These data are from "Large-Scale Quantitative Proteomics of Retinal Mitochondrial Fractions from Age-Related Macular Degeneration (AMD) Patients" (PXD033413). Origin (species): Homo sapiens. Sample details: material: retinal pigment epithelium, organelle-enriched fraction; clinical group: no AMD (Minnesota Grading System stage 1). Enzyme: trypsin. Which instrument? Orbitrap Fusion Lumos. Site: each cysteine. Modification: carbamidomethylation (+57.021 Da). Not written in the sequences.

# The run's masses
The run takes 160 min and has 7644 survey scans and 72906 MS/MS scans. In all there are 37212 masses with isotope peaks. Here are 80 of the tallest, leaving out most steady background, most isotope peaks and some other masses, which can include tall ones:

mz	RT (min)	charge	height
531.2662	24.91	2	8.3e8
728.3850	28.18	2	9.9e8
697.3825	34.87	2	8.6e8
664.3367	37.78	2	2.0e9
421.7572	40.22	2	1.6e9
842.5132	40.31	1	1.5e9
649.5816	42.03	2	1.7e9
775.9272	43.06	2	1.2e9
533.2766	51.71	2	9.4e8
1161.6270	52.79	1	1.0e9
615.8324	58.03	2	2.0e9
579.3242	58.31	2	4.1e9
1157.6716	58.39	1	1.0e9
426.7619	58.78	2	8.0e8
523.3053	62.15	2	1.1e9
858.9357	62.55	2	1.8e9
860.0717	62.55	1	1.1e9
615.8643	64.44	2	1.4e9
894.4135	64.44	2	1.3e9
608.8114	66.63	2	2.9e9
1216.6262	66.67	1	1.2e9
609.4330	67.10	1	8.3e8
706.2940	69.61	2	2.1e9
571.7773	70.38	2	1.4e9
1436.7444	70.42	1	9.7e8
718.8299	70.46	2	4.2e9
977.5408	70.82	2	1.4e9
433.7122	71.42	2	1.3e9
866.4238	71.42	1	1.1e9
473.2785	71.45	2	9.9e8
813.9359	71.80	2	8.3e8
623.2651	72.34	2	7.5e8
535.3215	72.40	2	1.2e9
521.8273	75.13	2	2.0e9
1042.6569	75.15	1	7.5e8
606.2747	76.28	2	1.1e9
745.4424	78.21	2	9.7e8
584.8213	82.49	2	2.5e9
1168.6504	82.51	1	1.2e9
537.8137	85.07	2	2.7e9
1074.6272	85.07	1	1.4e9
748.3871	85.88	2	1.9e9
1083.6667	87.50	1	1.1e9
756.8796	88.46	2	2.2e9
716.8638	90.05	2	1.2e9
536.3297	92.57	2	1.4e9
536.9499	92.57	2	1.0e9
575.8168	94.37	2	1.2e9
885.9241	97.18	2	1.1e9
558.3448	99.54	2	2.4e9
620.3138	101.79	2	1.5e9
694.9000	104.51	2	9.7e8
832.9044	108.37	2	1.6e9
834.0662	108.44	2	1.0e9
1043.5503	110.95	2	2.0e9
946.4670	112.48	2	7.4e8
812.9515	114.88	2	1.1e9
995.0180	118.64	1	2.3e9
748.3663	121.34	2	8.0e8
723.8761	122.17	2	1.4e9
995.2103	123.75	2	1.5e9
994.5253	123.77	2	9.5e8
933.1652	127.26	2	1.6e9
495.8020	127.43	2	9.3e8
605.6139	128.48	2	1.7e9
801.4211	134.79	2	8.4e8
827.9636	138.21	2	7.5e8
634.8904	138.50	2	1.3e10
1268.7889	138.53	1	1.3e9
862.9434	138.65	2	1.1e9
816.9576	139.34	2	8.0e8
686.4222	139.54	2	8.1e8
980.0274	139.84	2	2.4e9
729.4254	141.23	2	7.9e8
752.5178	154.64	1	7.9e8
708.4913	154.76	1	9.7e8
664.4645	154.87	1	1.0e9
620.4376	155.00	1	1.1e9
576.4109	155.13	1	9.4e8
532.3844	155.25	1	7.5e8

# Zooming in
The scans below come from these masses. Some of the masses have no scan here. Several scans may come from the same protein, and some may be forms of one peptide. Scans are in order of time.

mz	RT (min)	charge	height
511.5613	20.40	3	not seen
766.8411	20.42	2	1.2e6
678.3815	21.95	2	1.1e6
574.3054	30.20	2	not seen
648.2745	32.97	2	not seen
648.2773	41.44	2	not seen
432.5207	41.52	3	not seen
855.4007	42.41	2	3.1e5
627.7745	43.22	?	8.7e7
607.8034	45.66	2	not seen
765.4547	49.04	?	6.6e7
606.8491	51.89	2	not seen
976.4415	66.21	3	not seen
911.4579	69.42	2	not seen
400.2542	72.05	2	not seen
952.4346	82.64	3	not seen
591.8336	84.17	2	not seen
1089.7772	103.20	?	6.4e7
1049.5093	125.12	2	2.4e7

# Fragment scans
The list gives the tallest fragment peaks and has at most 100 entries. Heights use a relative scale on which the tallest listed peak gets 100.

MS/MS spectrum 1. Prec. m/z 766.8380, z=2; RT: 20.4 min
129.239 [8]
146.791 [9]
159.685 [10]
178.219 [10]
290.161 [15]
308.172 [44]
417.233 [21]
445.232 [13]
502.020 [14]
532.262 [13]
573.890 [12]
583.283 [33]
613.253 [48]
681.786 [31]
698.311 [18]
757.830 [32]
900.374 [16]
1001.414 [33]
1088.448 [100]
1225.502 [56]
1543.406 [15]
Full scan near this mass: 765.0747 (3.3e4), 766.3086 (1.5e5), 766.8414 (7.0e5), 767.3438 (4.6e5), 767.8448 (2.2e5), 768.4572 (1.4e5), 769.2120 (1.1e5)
Peak identities:
  583.283 y5
  698.311 y6 +D
  900.374 y8 +SD
  1001.414 y9 +T
  1088.448 y10 +S
  1225.502 y11 +H
  613.253 y11++
  681.786 y12++ +H
  308.172 b3 +IGH
  445.232 b4 +H
  532.262 b5 +S
  290.161 b3-H2O
  417.233 a4
  757.830 precursor-H2O++
ID: IGHHSTSDDSSAYR
Estimated probability: 0.99
Next best: none
Source protein: 2-oxoisovalerate dehydrogenase subunit alpha, mitochondrial (BCKDHA, P12694)

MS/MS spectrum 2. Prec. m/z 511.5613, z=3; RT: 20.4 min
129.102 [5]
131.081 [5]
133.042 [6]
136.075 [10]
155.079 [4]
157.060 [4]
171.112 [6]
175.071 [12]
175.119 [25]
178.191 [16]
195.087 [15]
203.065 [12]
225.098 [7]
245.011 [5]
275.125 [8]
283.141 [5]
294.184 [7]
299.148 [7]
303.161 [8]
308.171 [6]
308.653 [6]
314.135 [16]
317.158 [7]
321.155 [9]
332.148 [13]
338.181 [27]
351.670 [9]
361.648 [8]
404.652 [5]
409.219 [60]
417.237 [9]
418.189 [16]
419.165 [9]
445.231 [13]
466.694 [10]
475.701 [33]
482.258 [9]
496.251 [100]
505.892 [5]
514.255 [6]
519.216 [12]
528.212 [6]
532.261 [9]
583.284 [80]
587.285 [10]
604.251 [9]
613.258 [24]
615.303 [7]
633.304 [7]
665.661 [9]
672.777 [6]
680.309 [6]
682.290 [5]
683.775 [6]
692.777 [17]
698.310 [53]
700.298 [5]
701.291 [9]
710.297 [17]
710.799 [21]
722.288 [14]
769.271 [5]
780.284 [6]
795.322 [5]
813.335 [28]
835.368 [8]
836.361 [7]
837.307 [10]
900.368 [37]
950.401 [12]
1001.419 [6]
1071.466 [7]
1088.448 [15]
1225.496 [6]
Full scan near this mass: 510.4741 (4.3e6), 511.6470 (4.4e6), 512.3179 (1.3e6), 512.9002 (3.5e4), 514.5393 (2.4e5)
The same neutral mass as scan 1, in a different charge state and at about the same time. Recurring here: scan 1's b5, y5, y6, y8, y9, y10, y11 and y11++.
Peak identities:
  175.119 y1 +R
  338.181 y2 +Y
  409.219 y3 +A
  496.251 y4 +S
  583.284 y5 +S
  698.310 y6 +D
  813.335 y7 +D
  900.368 y8 +S
  1001.419 y9 +T
  1088.448 y10 +S
  1225.496 y11 +H
  613.258 y11++
  710.297 y13++ +GH
  171.112 b2 +IG
  308.171 b3 +H
  445.231 b4 +H
  532.261 b5 +S
  633.304 b6 +T
  317.158 b6++
  835.368 b8 +SD
  418.189 b8++
  950.401 b9 +D
  475.701 b9++
  519.216 b10++ +S
  321.155 y2-NH3
  283.141 y5-H2O++
  795.322 y7-H2O
  604.251 y11-H2O++
  672.777 y12-H2O++
  701.291 y13-H2O++
  514.255 b5-H2O
  615.303 b6-H2O
  351.670 b7-H2O++
  466.694 b9-H2O++
  417.237 a4
  157.060 internal-SS-H2O
  175.071 internal-SS
  195.087 internal-GH
  203.065 internal-SD
  225.098 internal-HS
  275.125 internal-HH
  332.148 internal-GHH
  136.075 Imm-Y
  710.799 y13++ isotope
ID: IGHHSTSDDSSAYR
Estimated probability: 0.99
Next best: none
Source protein: 2-oxoisovalerate dehydrogenase subunit alpha, mitochondrial (BCKDHA, P12694)

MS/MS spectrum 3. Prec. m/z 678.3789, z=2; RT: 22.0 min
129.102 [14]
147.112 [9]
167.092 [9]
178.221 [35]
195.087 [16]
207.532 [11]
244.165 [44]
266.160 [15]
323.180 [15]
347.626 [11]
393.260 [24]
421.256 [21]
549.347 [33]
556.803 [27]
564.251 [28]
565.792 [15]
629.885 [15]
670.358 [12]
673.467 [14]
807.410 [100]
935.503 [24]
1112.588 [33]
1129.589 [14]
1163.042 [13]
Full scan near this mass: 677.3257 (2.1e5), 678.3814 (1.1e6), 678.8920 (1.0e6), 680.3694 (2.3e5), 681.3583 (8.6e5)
Peak identities:
  147.112 y1 +K
  244.165 y2 +P
  807.410 y7
  935.503 y8 +K
  1129.589 y10 +GH
  421.256 b4
  549.347 b5 +K
  1112.588 b10
  556.803 b10++
  129.102 y1-H2O
  393.260 a4
  167.092 internal-GH-CO
  195.087 internal-GH
  266.160 internal-HK
  323.180 internal-GHK
  564.251 internal-PSQHN
ID: LLGHKPSQHNPK
Estimated probability: 0.90
Next best: none
Source protein: Ubiquitin carboxyl-terminal hydrolase 30 (USP30, Q70CQ3)

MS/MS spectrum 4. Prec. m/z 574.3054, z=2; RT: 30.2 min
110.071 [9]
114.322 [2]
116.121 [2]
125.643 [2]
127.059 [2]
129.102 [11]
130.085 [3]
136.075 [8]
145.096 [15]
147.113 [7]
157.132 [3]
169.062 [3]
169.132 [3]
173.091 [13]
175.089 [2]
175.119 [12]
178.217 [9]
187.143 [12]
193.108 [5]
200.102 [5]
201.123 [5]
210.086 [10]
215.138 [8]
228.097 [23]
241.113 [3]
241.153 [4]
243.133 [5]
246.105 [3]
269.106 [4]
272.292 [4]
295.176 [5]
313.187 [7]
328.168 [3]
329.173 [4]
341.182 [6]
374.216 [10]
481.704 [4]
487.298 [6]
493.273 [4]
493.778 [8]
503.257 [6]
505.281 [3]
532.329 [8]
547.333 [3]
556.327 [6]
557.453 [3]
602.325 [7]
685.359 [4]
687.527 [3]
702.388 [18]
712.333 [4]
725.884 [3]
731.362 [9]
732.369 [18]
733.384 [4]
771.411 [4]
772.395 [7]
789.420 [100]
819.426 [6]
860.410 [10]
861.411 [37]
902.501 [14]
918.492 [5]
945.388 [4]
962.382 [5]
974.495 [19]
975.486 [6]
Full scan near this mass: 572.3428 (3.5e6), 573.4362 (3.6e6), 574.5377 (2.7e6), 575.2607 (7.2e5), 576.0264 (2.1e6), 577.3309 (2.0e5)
Peak identities:
  175.119 y1 +R
  374.216 y3 +AQ
  487.298 y4 +L
  702.388 y6 +QS
  789.420 y7 +S
  902.501 y8 +I
  246.105 b3 +GST
  685.359 y6-NH3
  771.411 y7-H2O
  772.395 y7-NH3
  493.273 y9-H2O++
  228.097 b3-H2O
  341.182 b4-H2O
  313.187 internal-LAQ
ID: GSTISQSLAQR
Estimated probability: 0.99
Next best: none
Source protein: Plexin-B3 (PLXNB3, Q9ULL4)
Probably co-isolated: TAIEEVQAER/2 at m/z 573.29, with b2 173.091, y4 503.257, y5 602.325, y6 731.362, y7 860.410

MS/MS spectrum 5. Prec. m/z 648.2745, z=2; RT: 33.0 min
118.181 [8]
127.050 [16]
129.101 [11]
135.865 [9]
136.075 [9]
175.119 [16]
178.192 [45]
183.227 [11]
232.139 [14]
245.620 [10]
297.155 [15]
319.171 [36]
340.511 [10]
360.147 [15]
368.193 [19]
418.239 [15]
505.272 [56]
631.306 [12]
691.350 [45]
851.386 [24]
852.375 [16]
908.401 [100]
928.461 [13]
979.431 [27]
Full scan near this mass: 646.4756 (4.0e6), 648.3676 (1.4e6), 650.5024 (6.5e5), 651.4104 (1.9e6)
Peak identities:
  175.119 y1 +R
  232.139 y2 +G
  319.171 y3 +S
  418.239 y4 +V
  505.272 y5 +S
  691.350 y6 +W
  851.386 y7 +C
  908.401 y8 +G
  979.431 y9 +A
ID: GDSGAGCWSVSGR
Estimated probability: 0.99
Next best: none
Source protein: Tripeptidyl-peptidase 1 (TPP1, O14773)

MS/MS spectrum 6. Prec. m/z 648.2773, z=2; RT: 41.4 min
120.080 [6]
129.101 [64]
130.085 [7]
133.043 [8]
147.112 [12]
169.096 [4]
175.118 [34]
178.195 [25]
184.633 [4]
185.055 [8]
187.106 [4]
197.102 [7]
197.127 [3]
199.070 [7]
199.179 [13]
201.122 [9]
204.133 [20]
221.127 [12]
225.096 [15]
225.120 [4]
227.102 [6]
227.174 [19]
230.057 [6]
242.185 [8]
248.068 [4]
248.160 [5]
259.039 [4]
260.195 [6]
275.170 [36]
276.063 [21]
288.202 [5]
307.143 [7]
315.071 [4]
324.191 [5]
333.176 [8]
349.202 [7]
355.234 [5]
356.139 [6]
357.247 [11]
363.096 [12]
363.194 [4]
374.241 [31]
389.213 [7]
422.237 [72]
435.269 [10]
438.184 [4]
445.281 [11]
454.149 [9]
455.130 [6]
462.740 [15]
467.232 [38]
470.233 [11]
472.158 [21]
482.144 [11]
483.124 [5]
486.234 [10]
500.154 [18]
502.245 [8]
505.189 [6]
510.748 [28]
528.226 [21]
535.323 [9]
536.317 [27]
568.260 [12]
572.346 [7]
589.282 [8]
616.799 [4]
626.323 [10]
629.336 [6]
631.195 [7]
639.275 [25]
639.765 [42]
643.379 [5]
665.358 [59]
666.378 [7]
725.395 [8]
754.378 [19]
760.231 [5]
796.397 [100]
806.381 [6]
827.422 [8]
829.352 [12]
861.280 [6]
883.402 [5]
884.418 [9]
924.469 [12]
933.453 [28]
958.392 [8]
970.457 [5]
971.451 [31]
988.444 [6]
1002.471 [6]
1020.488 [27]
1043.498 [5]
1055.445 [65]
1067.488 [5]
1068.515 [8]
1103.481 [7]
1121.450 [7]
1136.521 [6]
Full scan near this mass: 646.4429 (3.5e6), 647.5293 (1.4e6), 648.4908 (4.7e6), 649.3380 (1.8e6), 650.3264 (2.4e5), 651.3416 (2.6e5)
Peak identities:
  175.118 y1 +R
  288.202 y2 +L
  435.269 y3 +F
  536.317 y4 +T
  665.358 y5 +E
  796.397 y6 +M
  933.453 y7 +H
  467.232 y7++
  1020.488 y8 +S
  510.748 y8++
  568.260 y9++ +D
  276.063 b2 +CD
  363.096 b3 +S
  500.154 b4 +H
  631.195 b5 +M
  760.231 b6 +E
  861.280 b7 +T
  1002.471 y8-H2O
  482.144 b4-H2O
  133.043 a1
  248.068 a2
  472.158 a4
  639.275 precursor-H2O++
  639.765 precursor-NH3++
  356.139 internal-SHM
  120.080 Imm-F
ID: CDSHMETFLR
Estimated probability: 0.99
Next best: none
Source protein: Proline dehydrogenase 1, mitochondrial (PRODH, O43272)

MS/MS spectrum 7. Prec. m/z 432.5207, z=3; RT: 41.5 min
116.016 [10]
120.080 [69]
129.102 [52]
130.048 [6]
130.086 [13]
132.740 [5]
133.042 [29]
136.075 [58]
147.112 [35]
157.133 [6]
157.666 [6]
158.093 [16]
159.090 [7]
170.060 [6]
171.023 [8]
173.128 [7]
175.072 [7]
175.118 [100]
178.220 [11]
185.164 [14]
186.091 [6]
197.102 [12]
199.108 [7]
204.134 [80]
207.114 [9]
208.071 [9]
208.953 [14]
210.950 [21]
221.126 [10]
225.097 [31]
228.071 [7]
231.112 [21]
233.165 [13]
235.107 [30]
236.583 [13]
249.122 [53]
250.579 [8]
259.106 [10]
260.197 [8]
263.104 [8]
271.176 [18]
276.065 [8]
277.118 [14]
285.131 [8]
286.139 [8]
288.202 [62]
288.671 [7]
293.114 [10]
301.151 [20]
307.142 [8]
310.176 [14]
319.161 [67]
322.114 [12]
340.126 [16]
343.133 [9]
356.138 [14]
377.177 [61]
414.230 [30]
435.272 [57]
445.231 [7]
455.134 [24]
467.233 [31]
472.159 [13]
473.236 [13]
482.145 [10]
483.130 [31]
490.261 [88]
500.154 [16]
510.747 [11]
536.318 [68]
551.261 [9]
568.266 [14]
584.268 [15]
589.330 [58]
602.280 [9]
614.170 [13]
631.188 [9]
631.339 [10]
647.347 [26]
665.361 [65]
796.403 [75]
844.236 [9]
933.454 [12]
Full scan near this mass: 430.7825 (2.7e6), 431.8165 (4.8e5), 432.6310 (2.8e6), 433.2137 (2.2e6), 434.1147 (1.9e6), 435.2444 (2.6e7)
The same neutral mass as scan 6, in a different charge state and at about the same time. Shared peaks include that scan's y3, y4, y5, y6, y7, y7++, y8++ and y9++.
Peak identities:
  175.118 y1 +R
  288.202 y2 +L
  435.272 y3 +F
  536.318 y4 +T
  665.361 y5 +E
  796.403 y6 +M
  933.454 y7 +H
  467.233 y7++
  510.747 y8++ +S
  568.266 y9++ +D
  276.065 b2 +CD
  500.154 b4 +SH
  250.579 b4++
  631.188 b5 +M
  158.093 y1-NH3
  271.176 y2-NH3
  647.347 y5-H2O
  482.145 b4-H2O
  133.042 a1
  472.159 a4
  322.114 internal-DSH-H2O
  340.126 internal-DSH
  356.138 internal-SHM
  120.080 Imm-F
ID: CDSHMETFLR
Estimated probability: 0.99
Next best: none
Source protein: Proline dehydrogenase 1, mitochondrial (PRODH, O43272)

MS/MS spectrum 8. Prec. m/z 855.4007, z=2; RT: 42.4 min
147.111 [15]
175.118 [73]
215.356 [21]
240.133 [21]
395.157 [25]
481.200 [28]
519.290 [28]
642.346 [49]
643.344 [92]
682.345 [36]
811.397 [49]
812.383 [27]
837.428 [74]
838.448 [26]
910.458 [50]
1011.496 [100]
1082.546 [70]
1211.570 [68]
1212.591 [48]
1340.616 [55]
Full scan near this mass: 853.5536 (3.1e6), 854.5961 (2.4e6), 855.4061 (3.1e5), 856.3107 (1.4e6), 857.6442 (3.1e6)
Peak identities:
  175.118 y1 +R
  519.290 y5
  682.345 y6 +Y
  811.397 y7 +E
  910.458 y8 +V
  1011.496 y9 +T
  1082.546 y10 +A
  1211.570 y11 +E
  1340.616 y12 +E
  481.200 b6-H2O
ID: GPSGAEEATVEYGVTSR
Estimated probability: 0.99
Next best: none
Source protein: Plexin-B3 (PLXNB3, Q9ULL4)

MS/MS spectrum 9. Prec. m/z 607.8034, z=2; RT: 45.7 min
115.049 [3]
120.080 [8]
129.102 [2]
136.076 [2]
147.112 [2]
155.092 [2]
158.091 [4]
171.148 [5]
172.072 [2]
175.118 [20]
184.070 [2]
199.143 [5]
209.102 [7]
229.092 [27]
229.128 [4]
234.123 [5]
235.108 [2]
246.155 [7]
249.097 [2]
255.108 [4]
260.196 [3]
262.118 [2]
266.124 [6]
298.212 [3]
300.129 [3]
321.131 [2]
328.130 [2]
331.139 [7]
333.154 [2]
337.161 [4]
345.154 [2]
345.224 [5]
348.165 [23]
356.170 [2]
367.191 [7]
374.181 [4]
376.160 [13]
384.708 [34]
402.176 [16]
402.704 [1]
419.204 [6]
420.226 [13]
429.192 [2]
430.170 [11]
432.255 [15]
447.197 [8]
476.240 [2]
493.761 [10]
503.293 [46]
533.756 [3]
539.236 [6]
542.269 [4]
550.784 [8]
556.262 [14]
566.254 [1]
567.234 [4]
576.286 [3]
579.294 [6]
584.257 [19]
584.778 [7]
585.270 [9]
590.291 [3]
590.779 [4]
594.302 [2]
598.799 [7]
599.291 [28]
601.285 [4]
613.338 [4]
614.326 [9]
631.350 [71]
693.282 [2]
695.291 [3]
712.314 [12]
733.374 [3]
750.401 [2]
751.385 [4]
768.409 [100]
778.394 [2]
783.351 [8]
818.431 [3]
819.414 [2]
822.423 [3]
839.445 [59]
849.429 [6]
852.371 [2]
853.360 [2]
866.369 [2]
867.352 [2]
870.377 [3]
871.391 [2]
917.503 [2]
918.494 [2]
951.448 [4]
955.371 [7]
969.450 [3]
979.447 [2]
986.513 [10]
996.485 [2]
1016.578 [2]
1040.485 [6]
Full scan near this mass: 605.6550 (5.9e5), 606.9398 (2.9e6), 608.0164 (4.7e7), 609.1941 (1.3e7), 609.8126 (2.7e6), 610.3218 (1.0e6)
Peak identities:
  175.118 y1 +R
  246.155 y2 +A
  345.224 y3 +V
  432.255 y4 +S
  503.293 y5 +A
  631.350 y6 +Q
  768.409 y7 +H
  384.708 y7++
  839.445 y8 +A
  420.226 y8++
  986.513 y9 +F
  493.761 y9++
  550.784 y10++ +N
  579.294 y11++ +G
  115.049 b2 +GG
  229.092 b3 +N
  376.160 b4 +F
  447.197 b5 +A
  584.257 b6 +H
  712.314 b7 +Q
  783.351 b8 +A
  870.377 b9 +S
  969.450 b10 +V
  1040.485 b11 +A
  158.091 y1-NH3
  229.128 y2-NH3
  613.338 y6-H2O
  614.326 y6-NH3
  750.401 y7-H2O
  751.385 y7-NH3
  822.423 y8-NH3
  542.269 y10-NH3++
  430.170 b5-NH3
  567.234 b6-NH3
  695.291 b7-NH3
  852.371 b9-H2O
  853.360 b9-NH3
  951.448 b10-H2O
  348.165 a4
  419.204 a5
  556.262 a6
  598.799 precursor-H2O++
  599.291 precursor-NH3++
  172.072 internal-GN
  209.102 internal-AH
  234.123 internal-NF-CO
  262.118 internal-NF
  266.124 internal-HQ
  333.154 internal-NFA
  337.161 internal-AHQ
  356.170 internal-FAH
  120.080 Imm-F
ID: GGNFAHQASVAR
Estimated probability: 0.99
Next best: none
Source protein: Tripeptidyl-peptidase 1 (TPP1, O14773)

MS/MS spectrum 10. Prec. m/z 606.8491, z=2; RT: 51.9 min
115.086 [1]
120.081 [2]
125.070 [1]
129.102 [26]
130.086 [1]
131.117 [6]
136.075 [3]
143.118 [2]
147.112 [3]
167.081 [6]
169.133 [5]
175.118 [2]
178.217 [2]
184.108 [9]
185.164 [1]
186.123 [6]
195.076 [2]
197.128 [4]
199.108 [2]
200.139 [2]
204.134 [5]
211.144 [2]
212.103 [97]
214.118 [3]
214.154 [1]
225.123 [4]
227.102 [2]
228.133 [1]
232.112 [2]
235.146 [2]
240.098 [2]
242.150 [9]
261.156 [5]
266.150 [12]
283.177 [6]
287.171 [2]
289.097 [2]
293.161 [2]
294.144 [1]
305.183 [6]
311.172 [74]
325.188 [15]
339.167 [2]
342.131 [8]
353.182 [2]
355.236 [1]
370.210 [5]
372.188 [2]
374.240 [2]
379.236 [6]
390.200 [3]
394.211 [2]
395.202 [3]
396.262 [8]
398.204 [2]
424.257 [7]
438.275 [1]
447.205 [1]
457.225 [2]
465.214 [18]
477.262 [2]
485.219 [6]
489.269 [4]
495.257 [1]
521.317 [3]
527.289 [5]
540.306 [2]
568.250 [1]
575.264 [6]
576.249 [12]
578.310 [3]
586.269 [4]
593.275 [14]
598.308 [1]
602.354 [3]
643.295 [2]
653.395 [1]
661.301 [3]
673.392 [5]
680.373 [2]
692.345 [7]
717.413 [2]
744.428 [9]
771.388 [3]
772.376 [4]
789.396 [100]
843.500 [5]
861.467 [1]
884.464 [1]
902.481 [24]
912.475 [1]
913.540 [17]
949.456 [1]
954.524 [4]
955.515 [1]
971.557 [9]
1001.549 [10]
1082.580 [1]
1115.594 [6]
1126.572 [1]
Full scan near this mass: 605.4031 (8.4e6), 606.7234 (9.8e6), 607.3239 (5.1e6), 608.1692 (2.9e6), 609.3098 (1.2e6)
Peak identities:
  147.112 y1 +K
  261.156 y2 +N
  390.200 y3 +E
  489.269 y4 +V
  602.354 y5 +L
  673.392 y6 +A
  744.428 y7 +A
  843.500 y8 +V
  971.557 y9 +Q
  242.150 b2 +LQ
  370.210 b3 +Q
  129.102 y1-H2O
  130.086 y1-NH3
  372.188 y3-H2O
  954.524 y9-NH3
  1082.580 y10-NH3
  225.123 b2-NH3
  353.182 b3-NH3
  214.154 a2
ID: LQQVAALVENK
Estimated probability: 0.90
Next best: none
Source protein: Plexin-B3 (PLXNB3, Q9ULL4)
Probably co-isolated: GIKPVTLELGGK/2 at m/z 606.37, with y2 204.134, y4 374.240, b4 396.262, y7 717.413, y9 913.540

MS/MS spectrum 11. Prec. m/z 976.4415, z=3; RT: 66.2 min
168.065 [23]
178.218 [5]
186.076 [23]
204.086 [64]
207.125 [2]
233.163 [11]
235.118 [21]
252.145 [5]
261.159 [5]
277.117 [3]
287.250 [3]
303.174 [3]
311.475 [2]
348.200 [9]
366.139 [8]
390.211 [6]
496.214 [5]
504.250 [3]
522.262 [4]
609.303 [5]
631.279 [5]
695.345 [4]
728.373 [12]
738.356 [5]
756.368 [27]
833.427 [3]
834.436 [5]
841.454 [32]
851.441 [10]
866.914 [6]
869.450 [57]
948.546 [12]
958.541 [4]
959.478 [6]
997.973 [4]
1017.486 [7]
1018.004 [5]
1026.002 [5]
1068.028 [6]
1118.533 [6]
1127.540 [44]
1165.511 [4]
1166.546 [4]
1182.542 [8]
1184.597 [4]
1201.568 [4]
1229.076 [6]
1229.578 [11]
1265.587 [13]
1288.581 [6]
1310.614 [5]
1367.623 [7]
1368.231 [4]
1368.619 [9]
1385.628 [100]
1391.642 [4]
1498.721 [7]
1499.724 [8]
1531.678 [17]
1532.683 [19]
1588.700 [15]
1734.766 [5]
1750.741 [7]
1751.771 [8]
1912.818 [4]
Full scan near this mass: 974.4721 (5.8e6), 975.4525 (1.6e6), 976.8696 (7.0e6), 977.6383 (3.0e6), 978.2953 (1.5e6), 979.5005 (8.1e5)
Peak identities:
  390.211 y4
  504.250 y5 +N
  1182.542 y11
  261.159 b2 +FL
  522.262 b5 +SSS
  756.368 b7 +PH
  869.450 b8 +L
  866.914 b16++
  1165.511 y11-NH3
  738.356 b7-H2O
  851.441 b8-H2O
  233.163 a2
  728.373 a7
  841.454 a8
  168.065 HexNAc-2H2O
  186.076 HexNAc-H2O
  204.086 HexNAc
  366.139 HexHexNAc
  1026.002 Y0++
  1127.540 Y1++
  1229.076 Y2++
  207.125 internal-PH-CO
  235.118 internal-PH
  348.200 internal-PHL
  496.214 internal-YFNA
  1229.578 Y2++ isotope
ID: FLSSSPHLPPSSYFNASGR, glycosylated (about 876 Da of glycan, composition uncertain)
Estimated probability: 0.90
Next best: none
Source protein: Tripeptidyl-peptidase 1 (TPP1, O14773)

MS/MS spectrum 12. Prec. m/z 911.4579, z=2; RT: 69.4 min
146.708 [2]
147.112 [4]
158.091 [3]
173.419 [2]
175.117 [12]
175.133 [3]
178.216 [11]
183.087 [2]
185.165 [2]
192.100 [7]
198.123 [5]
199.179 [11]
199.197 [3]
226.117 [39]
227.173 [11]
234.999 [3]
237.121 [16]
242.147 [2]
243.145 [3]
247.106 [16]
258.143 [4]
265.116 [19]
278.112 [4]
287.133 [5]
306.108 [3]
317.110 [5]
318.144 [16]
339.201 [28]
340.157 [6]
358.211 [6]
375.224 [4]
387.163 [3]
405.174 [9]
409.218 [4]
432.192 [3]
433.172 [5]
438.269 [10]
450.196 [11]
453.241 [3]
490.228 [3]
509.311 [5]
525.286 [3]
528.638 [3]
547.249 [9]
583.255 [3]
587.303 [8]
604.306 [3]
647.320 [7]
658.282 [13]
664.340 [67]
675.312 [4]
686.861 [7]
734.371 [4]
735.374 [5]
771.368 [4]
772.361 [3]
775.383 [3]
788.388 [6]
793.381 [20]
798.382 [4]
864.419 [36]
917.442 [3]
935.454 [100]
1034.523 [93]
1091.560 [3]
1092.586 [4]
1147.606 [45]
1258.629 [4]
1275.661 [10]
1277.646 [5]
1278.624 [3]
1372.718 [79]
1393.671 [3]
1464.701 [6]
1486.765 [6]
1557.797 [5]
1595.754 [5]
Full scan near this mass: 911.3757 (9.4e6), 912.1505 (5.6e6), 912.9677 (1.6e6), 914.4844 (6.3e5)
Peak identities:
  175.117 y1 +R
  409.218 y3 +SF
  664.340 y6 +PSA
  793.381 y7 +E
  864.419 y8 +A
  935.454 y9 +A
  1034.523 y10 +V
  1147.606 y11 +L
  1275.661 y12 +Q
  1372.718 y13 +P
  686.861 y13++
  1486.765 y14 +N
  1557.797 y15 +A
  265.116 b2 +YT
  450.196 b4 +AN
  547.249 b5 +P
  675.312 b6 +Q
  788.388 b7 +L
  158.091 y1-NH3
  917.442 y9-H2O
  1258.629 y12-NH3
  735.374 y14-NH3++
  247.106 b2-H2O
  318.144 b3-H2O
  433.172 b4-NH3
  658.282 b6-NH3
  771.368 b7-NH3
  237.121 a2
  198.123 internal-PQ-CO
  226.117 internal-PQ
  242.147 internal-QL
  287.133 internal-TAN
  339.201 internal-PQL
  438.269 internal-PQLV
  453.241 internal-NPQL
  490.228 internal-PSASF
ID: YTANPQLVAAEPSASFR
Estimated probability: 0.99
Next best: none
Source protein: Plexin-B3 (PLXNB3, Q9ULL4)

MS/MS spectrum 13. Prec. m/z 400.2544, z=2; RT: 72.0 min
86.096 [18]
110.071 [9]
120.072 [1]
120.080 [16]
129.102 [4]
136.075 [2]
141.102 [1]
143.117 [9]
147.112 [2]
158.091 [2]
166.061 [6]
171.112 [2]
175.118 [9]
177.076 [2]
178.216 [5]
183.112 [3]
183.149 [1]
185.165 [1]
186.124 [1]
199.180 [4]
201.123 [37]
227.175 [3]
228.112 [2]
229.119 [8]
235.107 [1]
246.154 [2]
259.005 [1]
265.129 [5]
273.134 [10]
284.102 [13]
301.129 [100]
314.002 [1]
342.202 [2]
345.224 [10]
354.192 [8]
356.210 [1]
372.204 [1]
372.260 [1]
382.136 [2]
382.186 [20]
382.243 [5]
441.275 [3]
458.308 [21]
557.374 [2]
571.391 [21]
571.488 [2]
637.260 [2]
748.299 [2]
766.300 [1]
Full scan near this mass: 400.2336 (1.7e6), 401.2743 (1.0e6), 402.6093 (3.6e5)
Peak identities:
  175.118 y1 +R
  246.154 y2 +A
  345.224 y3 +V
  458.308 y4 +L
  571.391 y5 +L
  229.119 b2 +DL
  342.202 b3 +L
  158.091 y1-NH3
  201.123 a2
  86.096 Imm-L/I
ID: DLLLVAR
Estimated probability: 0.98
Next best: none
Source protein: Plexin-B3 (PLXNB3, Q9ULL4)

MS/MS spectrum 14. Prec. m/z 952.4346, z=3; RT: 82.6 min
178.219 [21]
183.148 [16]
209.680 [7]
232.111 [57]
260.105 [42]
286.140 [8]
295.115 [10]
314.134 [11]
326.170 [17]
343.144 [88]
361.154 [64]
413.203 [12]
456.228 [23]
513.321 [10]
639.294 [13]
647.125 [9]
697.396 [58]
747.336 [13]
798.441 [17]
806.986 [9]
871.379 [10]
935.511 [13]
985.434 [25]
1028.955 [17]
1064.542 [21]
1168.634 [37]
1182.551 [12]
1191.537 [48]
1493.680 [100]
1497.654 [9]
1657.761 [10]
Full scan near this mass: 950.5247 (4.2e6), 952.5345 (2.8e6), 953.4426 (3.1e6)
Peak identities:
  513.321 y5
  697.396 y7 +PS
  798.441 y8 +T
  935.511 y9 +H
  1064.542 y10 +E
  1493.680 y14
  747.336 y14++
  985.434 y18++
  1028.955 y19++ +S
  1191.537 y22++ +PLD
  260.105 b2 +CV
  361.154 b3 +T
  1182.551 y22-H2O++
  343.144 b3-H2O
  456.228 b4-H2O
  232.111 a2
  286.140 internal-TPS
  314.134 internal-SPE
  326.170 internal-PLD
  413.203 internal-PLDS
  639.294 internal-PLDSPE
ID: CVTLPLDSPESYPCGDEHTPSPIAGR
Estimated probability: 0.90
Next best: none
Source protein: Plexin-B3 (PLXNB3, Q9ULL4)

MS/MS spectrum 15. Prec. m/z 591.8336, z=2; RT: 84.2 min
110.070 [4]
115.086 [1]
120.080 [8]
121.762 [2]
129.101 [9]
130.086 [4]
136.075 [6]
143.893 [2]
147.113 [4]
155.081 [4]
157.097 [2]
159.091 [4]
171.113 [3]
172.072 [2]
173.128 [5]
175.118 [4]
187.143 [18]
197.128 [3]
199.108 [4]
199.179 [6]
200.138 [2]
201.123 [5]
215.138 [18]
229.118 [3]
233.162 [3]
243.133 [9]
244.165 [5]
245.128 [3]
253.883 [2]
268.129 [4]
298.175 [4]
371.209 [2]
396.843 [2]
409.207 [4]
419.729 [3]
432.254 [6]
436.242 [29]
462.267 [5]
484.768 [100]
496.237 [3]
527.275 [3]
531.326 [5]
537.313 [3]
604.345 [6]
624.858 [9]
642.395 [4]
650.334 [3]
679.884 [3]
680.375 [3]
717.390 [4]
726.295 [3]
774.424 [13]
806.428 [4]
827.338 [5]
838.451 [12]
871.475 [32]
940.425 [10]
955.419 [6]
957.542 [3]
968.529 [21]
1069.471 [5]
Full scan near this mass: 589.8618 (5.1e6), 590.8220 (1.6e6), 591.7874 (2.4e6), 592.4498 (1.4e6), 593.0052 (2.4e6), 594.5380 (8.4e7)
Peak identities:
  175.118 y1 +R
  432.254 y4 +SLG
  531.326 y5 +V
  774.424 y7 +GW
  871.475 y8 +P
  436.242 y8++
  968.529 y9 +P
  484.768 y9++
  215.138 b2 +TL
  838.451 b8
  197.128 b2-H2O
  187.143 a2
  155.081 internal-PG
  171.113 internal-LG
  173.128 internal-SL-CO
  201.123 internal-SL
  159.091 Imm-W
ID: TLPPGWVSLGR
Estimated probability: 0.99
Next best: none
Source protein: Tripeptidyl-peptidase 1 (TPP1, O14773)

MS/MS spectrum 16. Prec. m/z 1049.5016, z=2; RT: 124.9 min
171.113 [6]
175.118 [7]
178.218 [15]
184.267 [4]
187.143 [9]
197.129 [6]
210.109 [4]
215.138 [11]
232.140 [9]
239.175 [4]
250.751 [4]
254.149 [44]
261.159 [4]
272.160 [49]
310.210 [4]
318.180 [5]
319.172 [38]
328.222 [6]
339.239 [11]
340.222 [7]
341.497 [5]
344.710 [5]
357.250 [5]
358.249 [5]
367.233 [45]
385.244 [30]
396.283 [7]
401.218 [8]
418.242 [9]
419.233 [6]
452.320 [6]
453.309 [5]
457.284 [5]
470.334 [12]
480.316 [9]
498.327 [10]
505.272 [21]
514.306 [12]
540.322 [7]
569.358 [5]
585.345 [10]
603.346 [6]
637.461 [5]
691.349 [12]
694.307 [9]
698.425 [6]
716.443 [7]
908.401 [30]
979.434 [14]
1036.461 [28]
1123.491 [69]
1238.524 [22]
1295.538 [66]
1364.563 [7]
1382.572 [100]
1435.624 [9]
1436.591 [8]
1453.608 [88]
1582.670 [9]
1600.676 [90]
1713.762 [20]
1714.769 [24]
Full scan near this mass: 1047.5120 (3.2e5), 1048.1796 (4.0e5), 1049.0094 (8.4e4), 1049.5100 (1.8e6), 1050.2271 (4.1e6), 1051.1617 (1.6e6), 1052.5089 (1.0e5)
Relative to scan 5, the neutral mass is about 802.45 Da heavier. Recurring here: that scan's y1, y2, y3, y4, y5, y6, y8 and y9.
Peak identities:
  175.118 y1 +R
  232.140 y2 +G
  319.172 y3 +S
  418.242 y4 +V
  505.272 y5 +S
  691.349 y6 +W
  908.401 y8 +GC
  979.434 y9 +A
  1036.461 y10 +G
  1123.491 y11 +S
  1238.524 y12 +D
  1295.538 y13 +G
  1382.572 y14 +S
  1453.608 y15 +A
  1600.676 y16 +F
  1713.762 y17 +L
  171.113 b2 +GL
  272.160 b3 +T
  385.244 b4 +L
  498.327 b5 +L
  1364.563 y14-H2O
  1436.591 y15-NH3
  1582.670 y16-H2O
  254.149 b3-H2O
  367.233 b4-H2O
  480.316 b5-H2O
  698.425 b7-H2O
  357.250 a4
  470.334 a5
  187.143 internal-LT-CO
  197.129 internal-LT-H2O
  215.138 internal-LT
  261.159 internal-LF
  310.210 internal-LTL-H2O
  328.222 internal-LTL
  1714.769 y17 isotope
ID: GLTLLFASGDSGAGCWSVSGR
Estimated probability: 0.99
Next best: none
Source protein: Tripeptidyl-peptidase 1 (TPP1, O14773)

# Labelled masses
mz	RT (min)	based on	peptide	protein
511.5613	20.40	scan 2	IGHHSTSDDSSAYR	BCKDHA
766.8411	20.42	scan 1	IGHHSTSDDSSAYR	BCKDHA
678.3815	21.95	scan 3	LLGHKPSQHNPK	USP30
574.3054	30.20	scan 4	GSTISQSLAQR	PLXNB3
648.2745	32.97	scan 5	GDSGAGCWSVSGR	TPP1
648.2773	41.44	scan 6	CDSHMETFLR	PRODH
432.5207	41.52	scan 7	CDSHMETFLR	PRODH
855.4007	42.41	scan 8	GPSGAEEATVEYGVTSR	PLXNB3
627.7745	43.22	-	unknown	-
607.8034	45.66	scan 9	GGNFAHQASVAR	TPP1
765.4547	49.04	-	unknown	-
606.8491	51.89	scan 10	LQQVAALVENK	PLXNB3
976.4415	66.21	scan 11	FLSSSPHLPPSSYFNASGR, glycosylated (about 876 Da of glycan, composition uncertain)	TPP1
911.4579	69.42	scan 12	YTANPQLVAAEPSASFR	PLXNB3
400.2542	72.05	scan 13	DLLLVAR	PLXNB3
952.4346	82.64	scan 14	CVTLPLDSPESYPCGDEHTPSPIAGR	PLXNB3
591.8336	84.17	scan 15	TLPPGWVSLGR	TPP1
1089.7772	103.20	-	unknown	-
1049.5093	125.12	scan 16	GLTLLFASGDSGAGCWSVSGR	TPP1

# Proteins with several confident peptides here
- Scans 4, 8, 10, 12, 13 and 14: 6 peptides of Plexin-B3 (PLXNB3, Q9ULL4). These scans cover residues 184-190, 340-382, 1011-1027, 1627-1637 and 1895-1905 of its 1909 residues.
- Scans 5, 9, 11, 15 and 16: 5 peptides of Tripeptidyl-peptidase 1 (TPP1, O14773). These scans cover residues 30-40, 248-259, 351-371 and 429-447 of its 563 residues.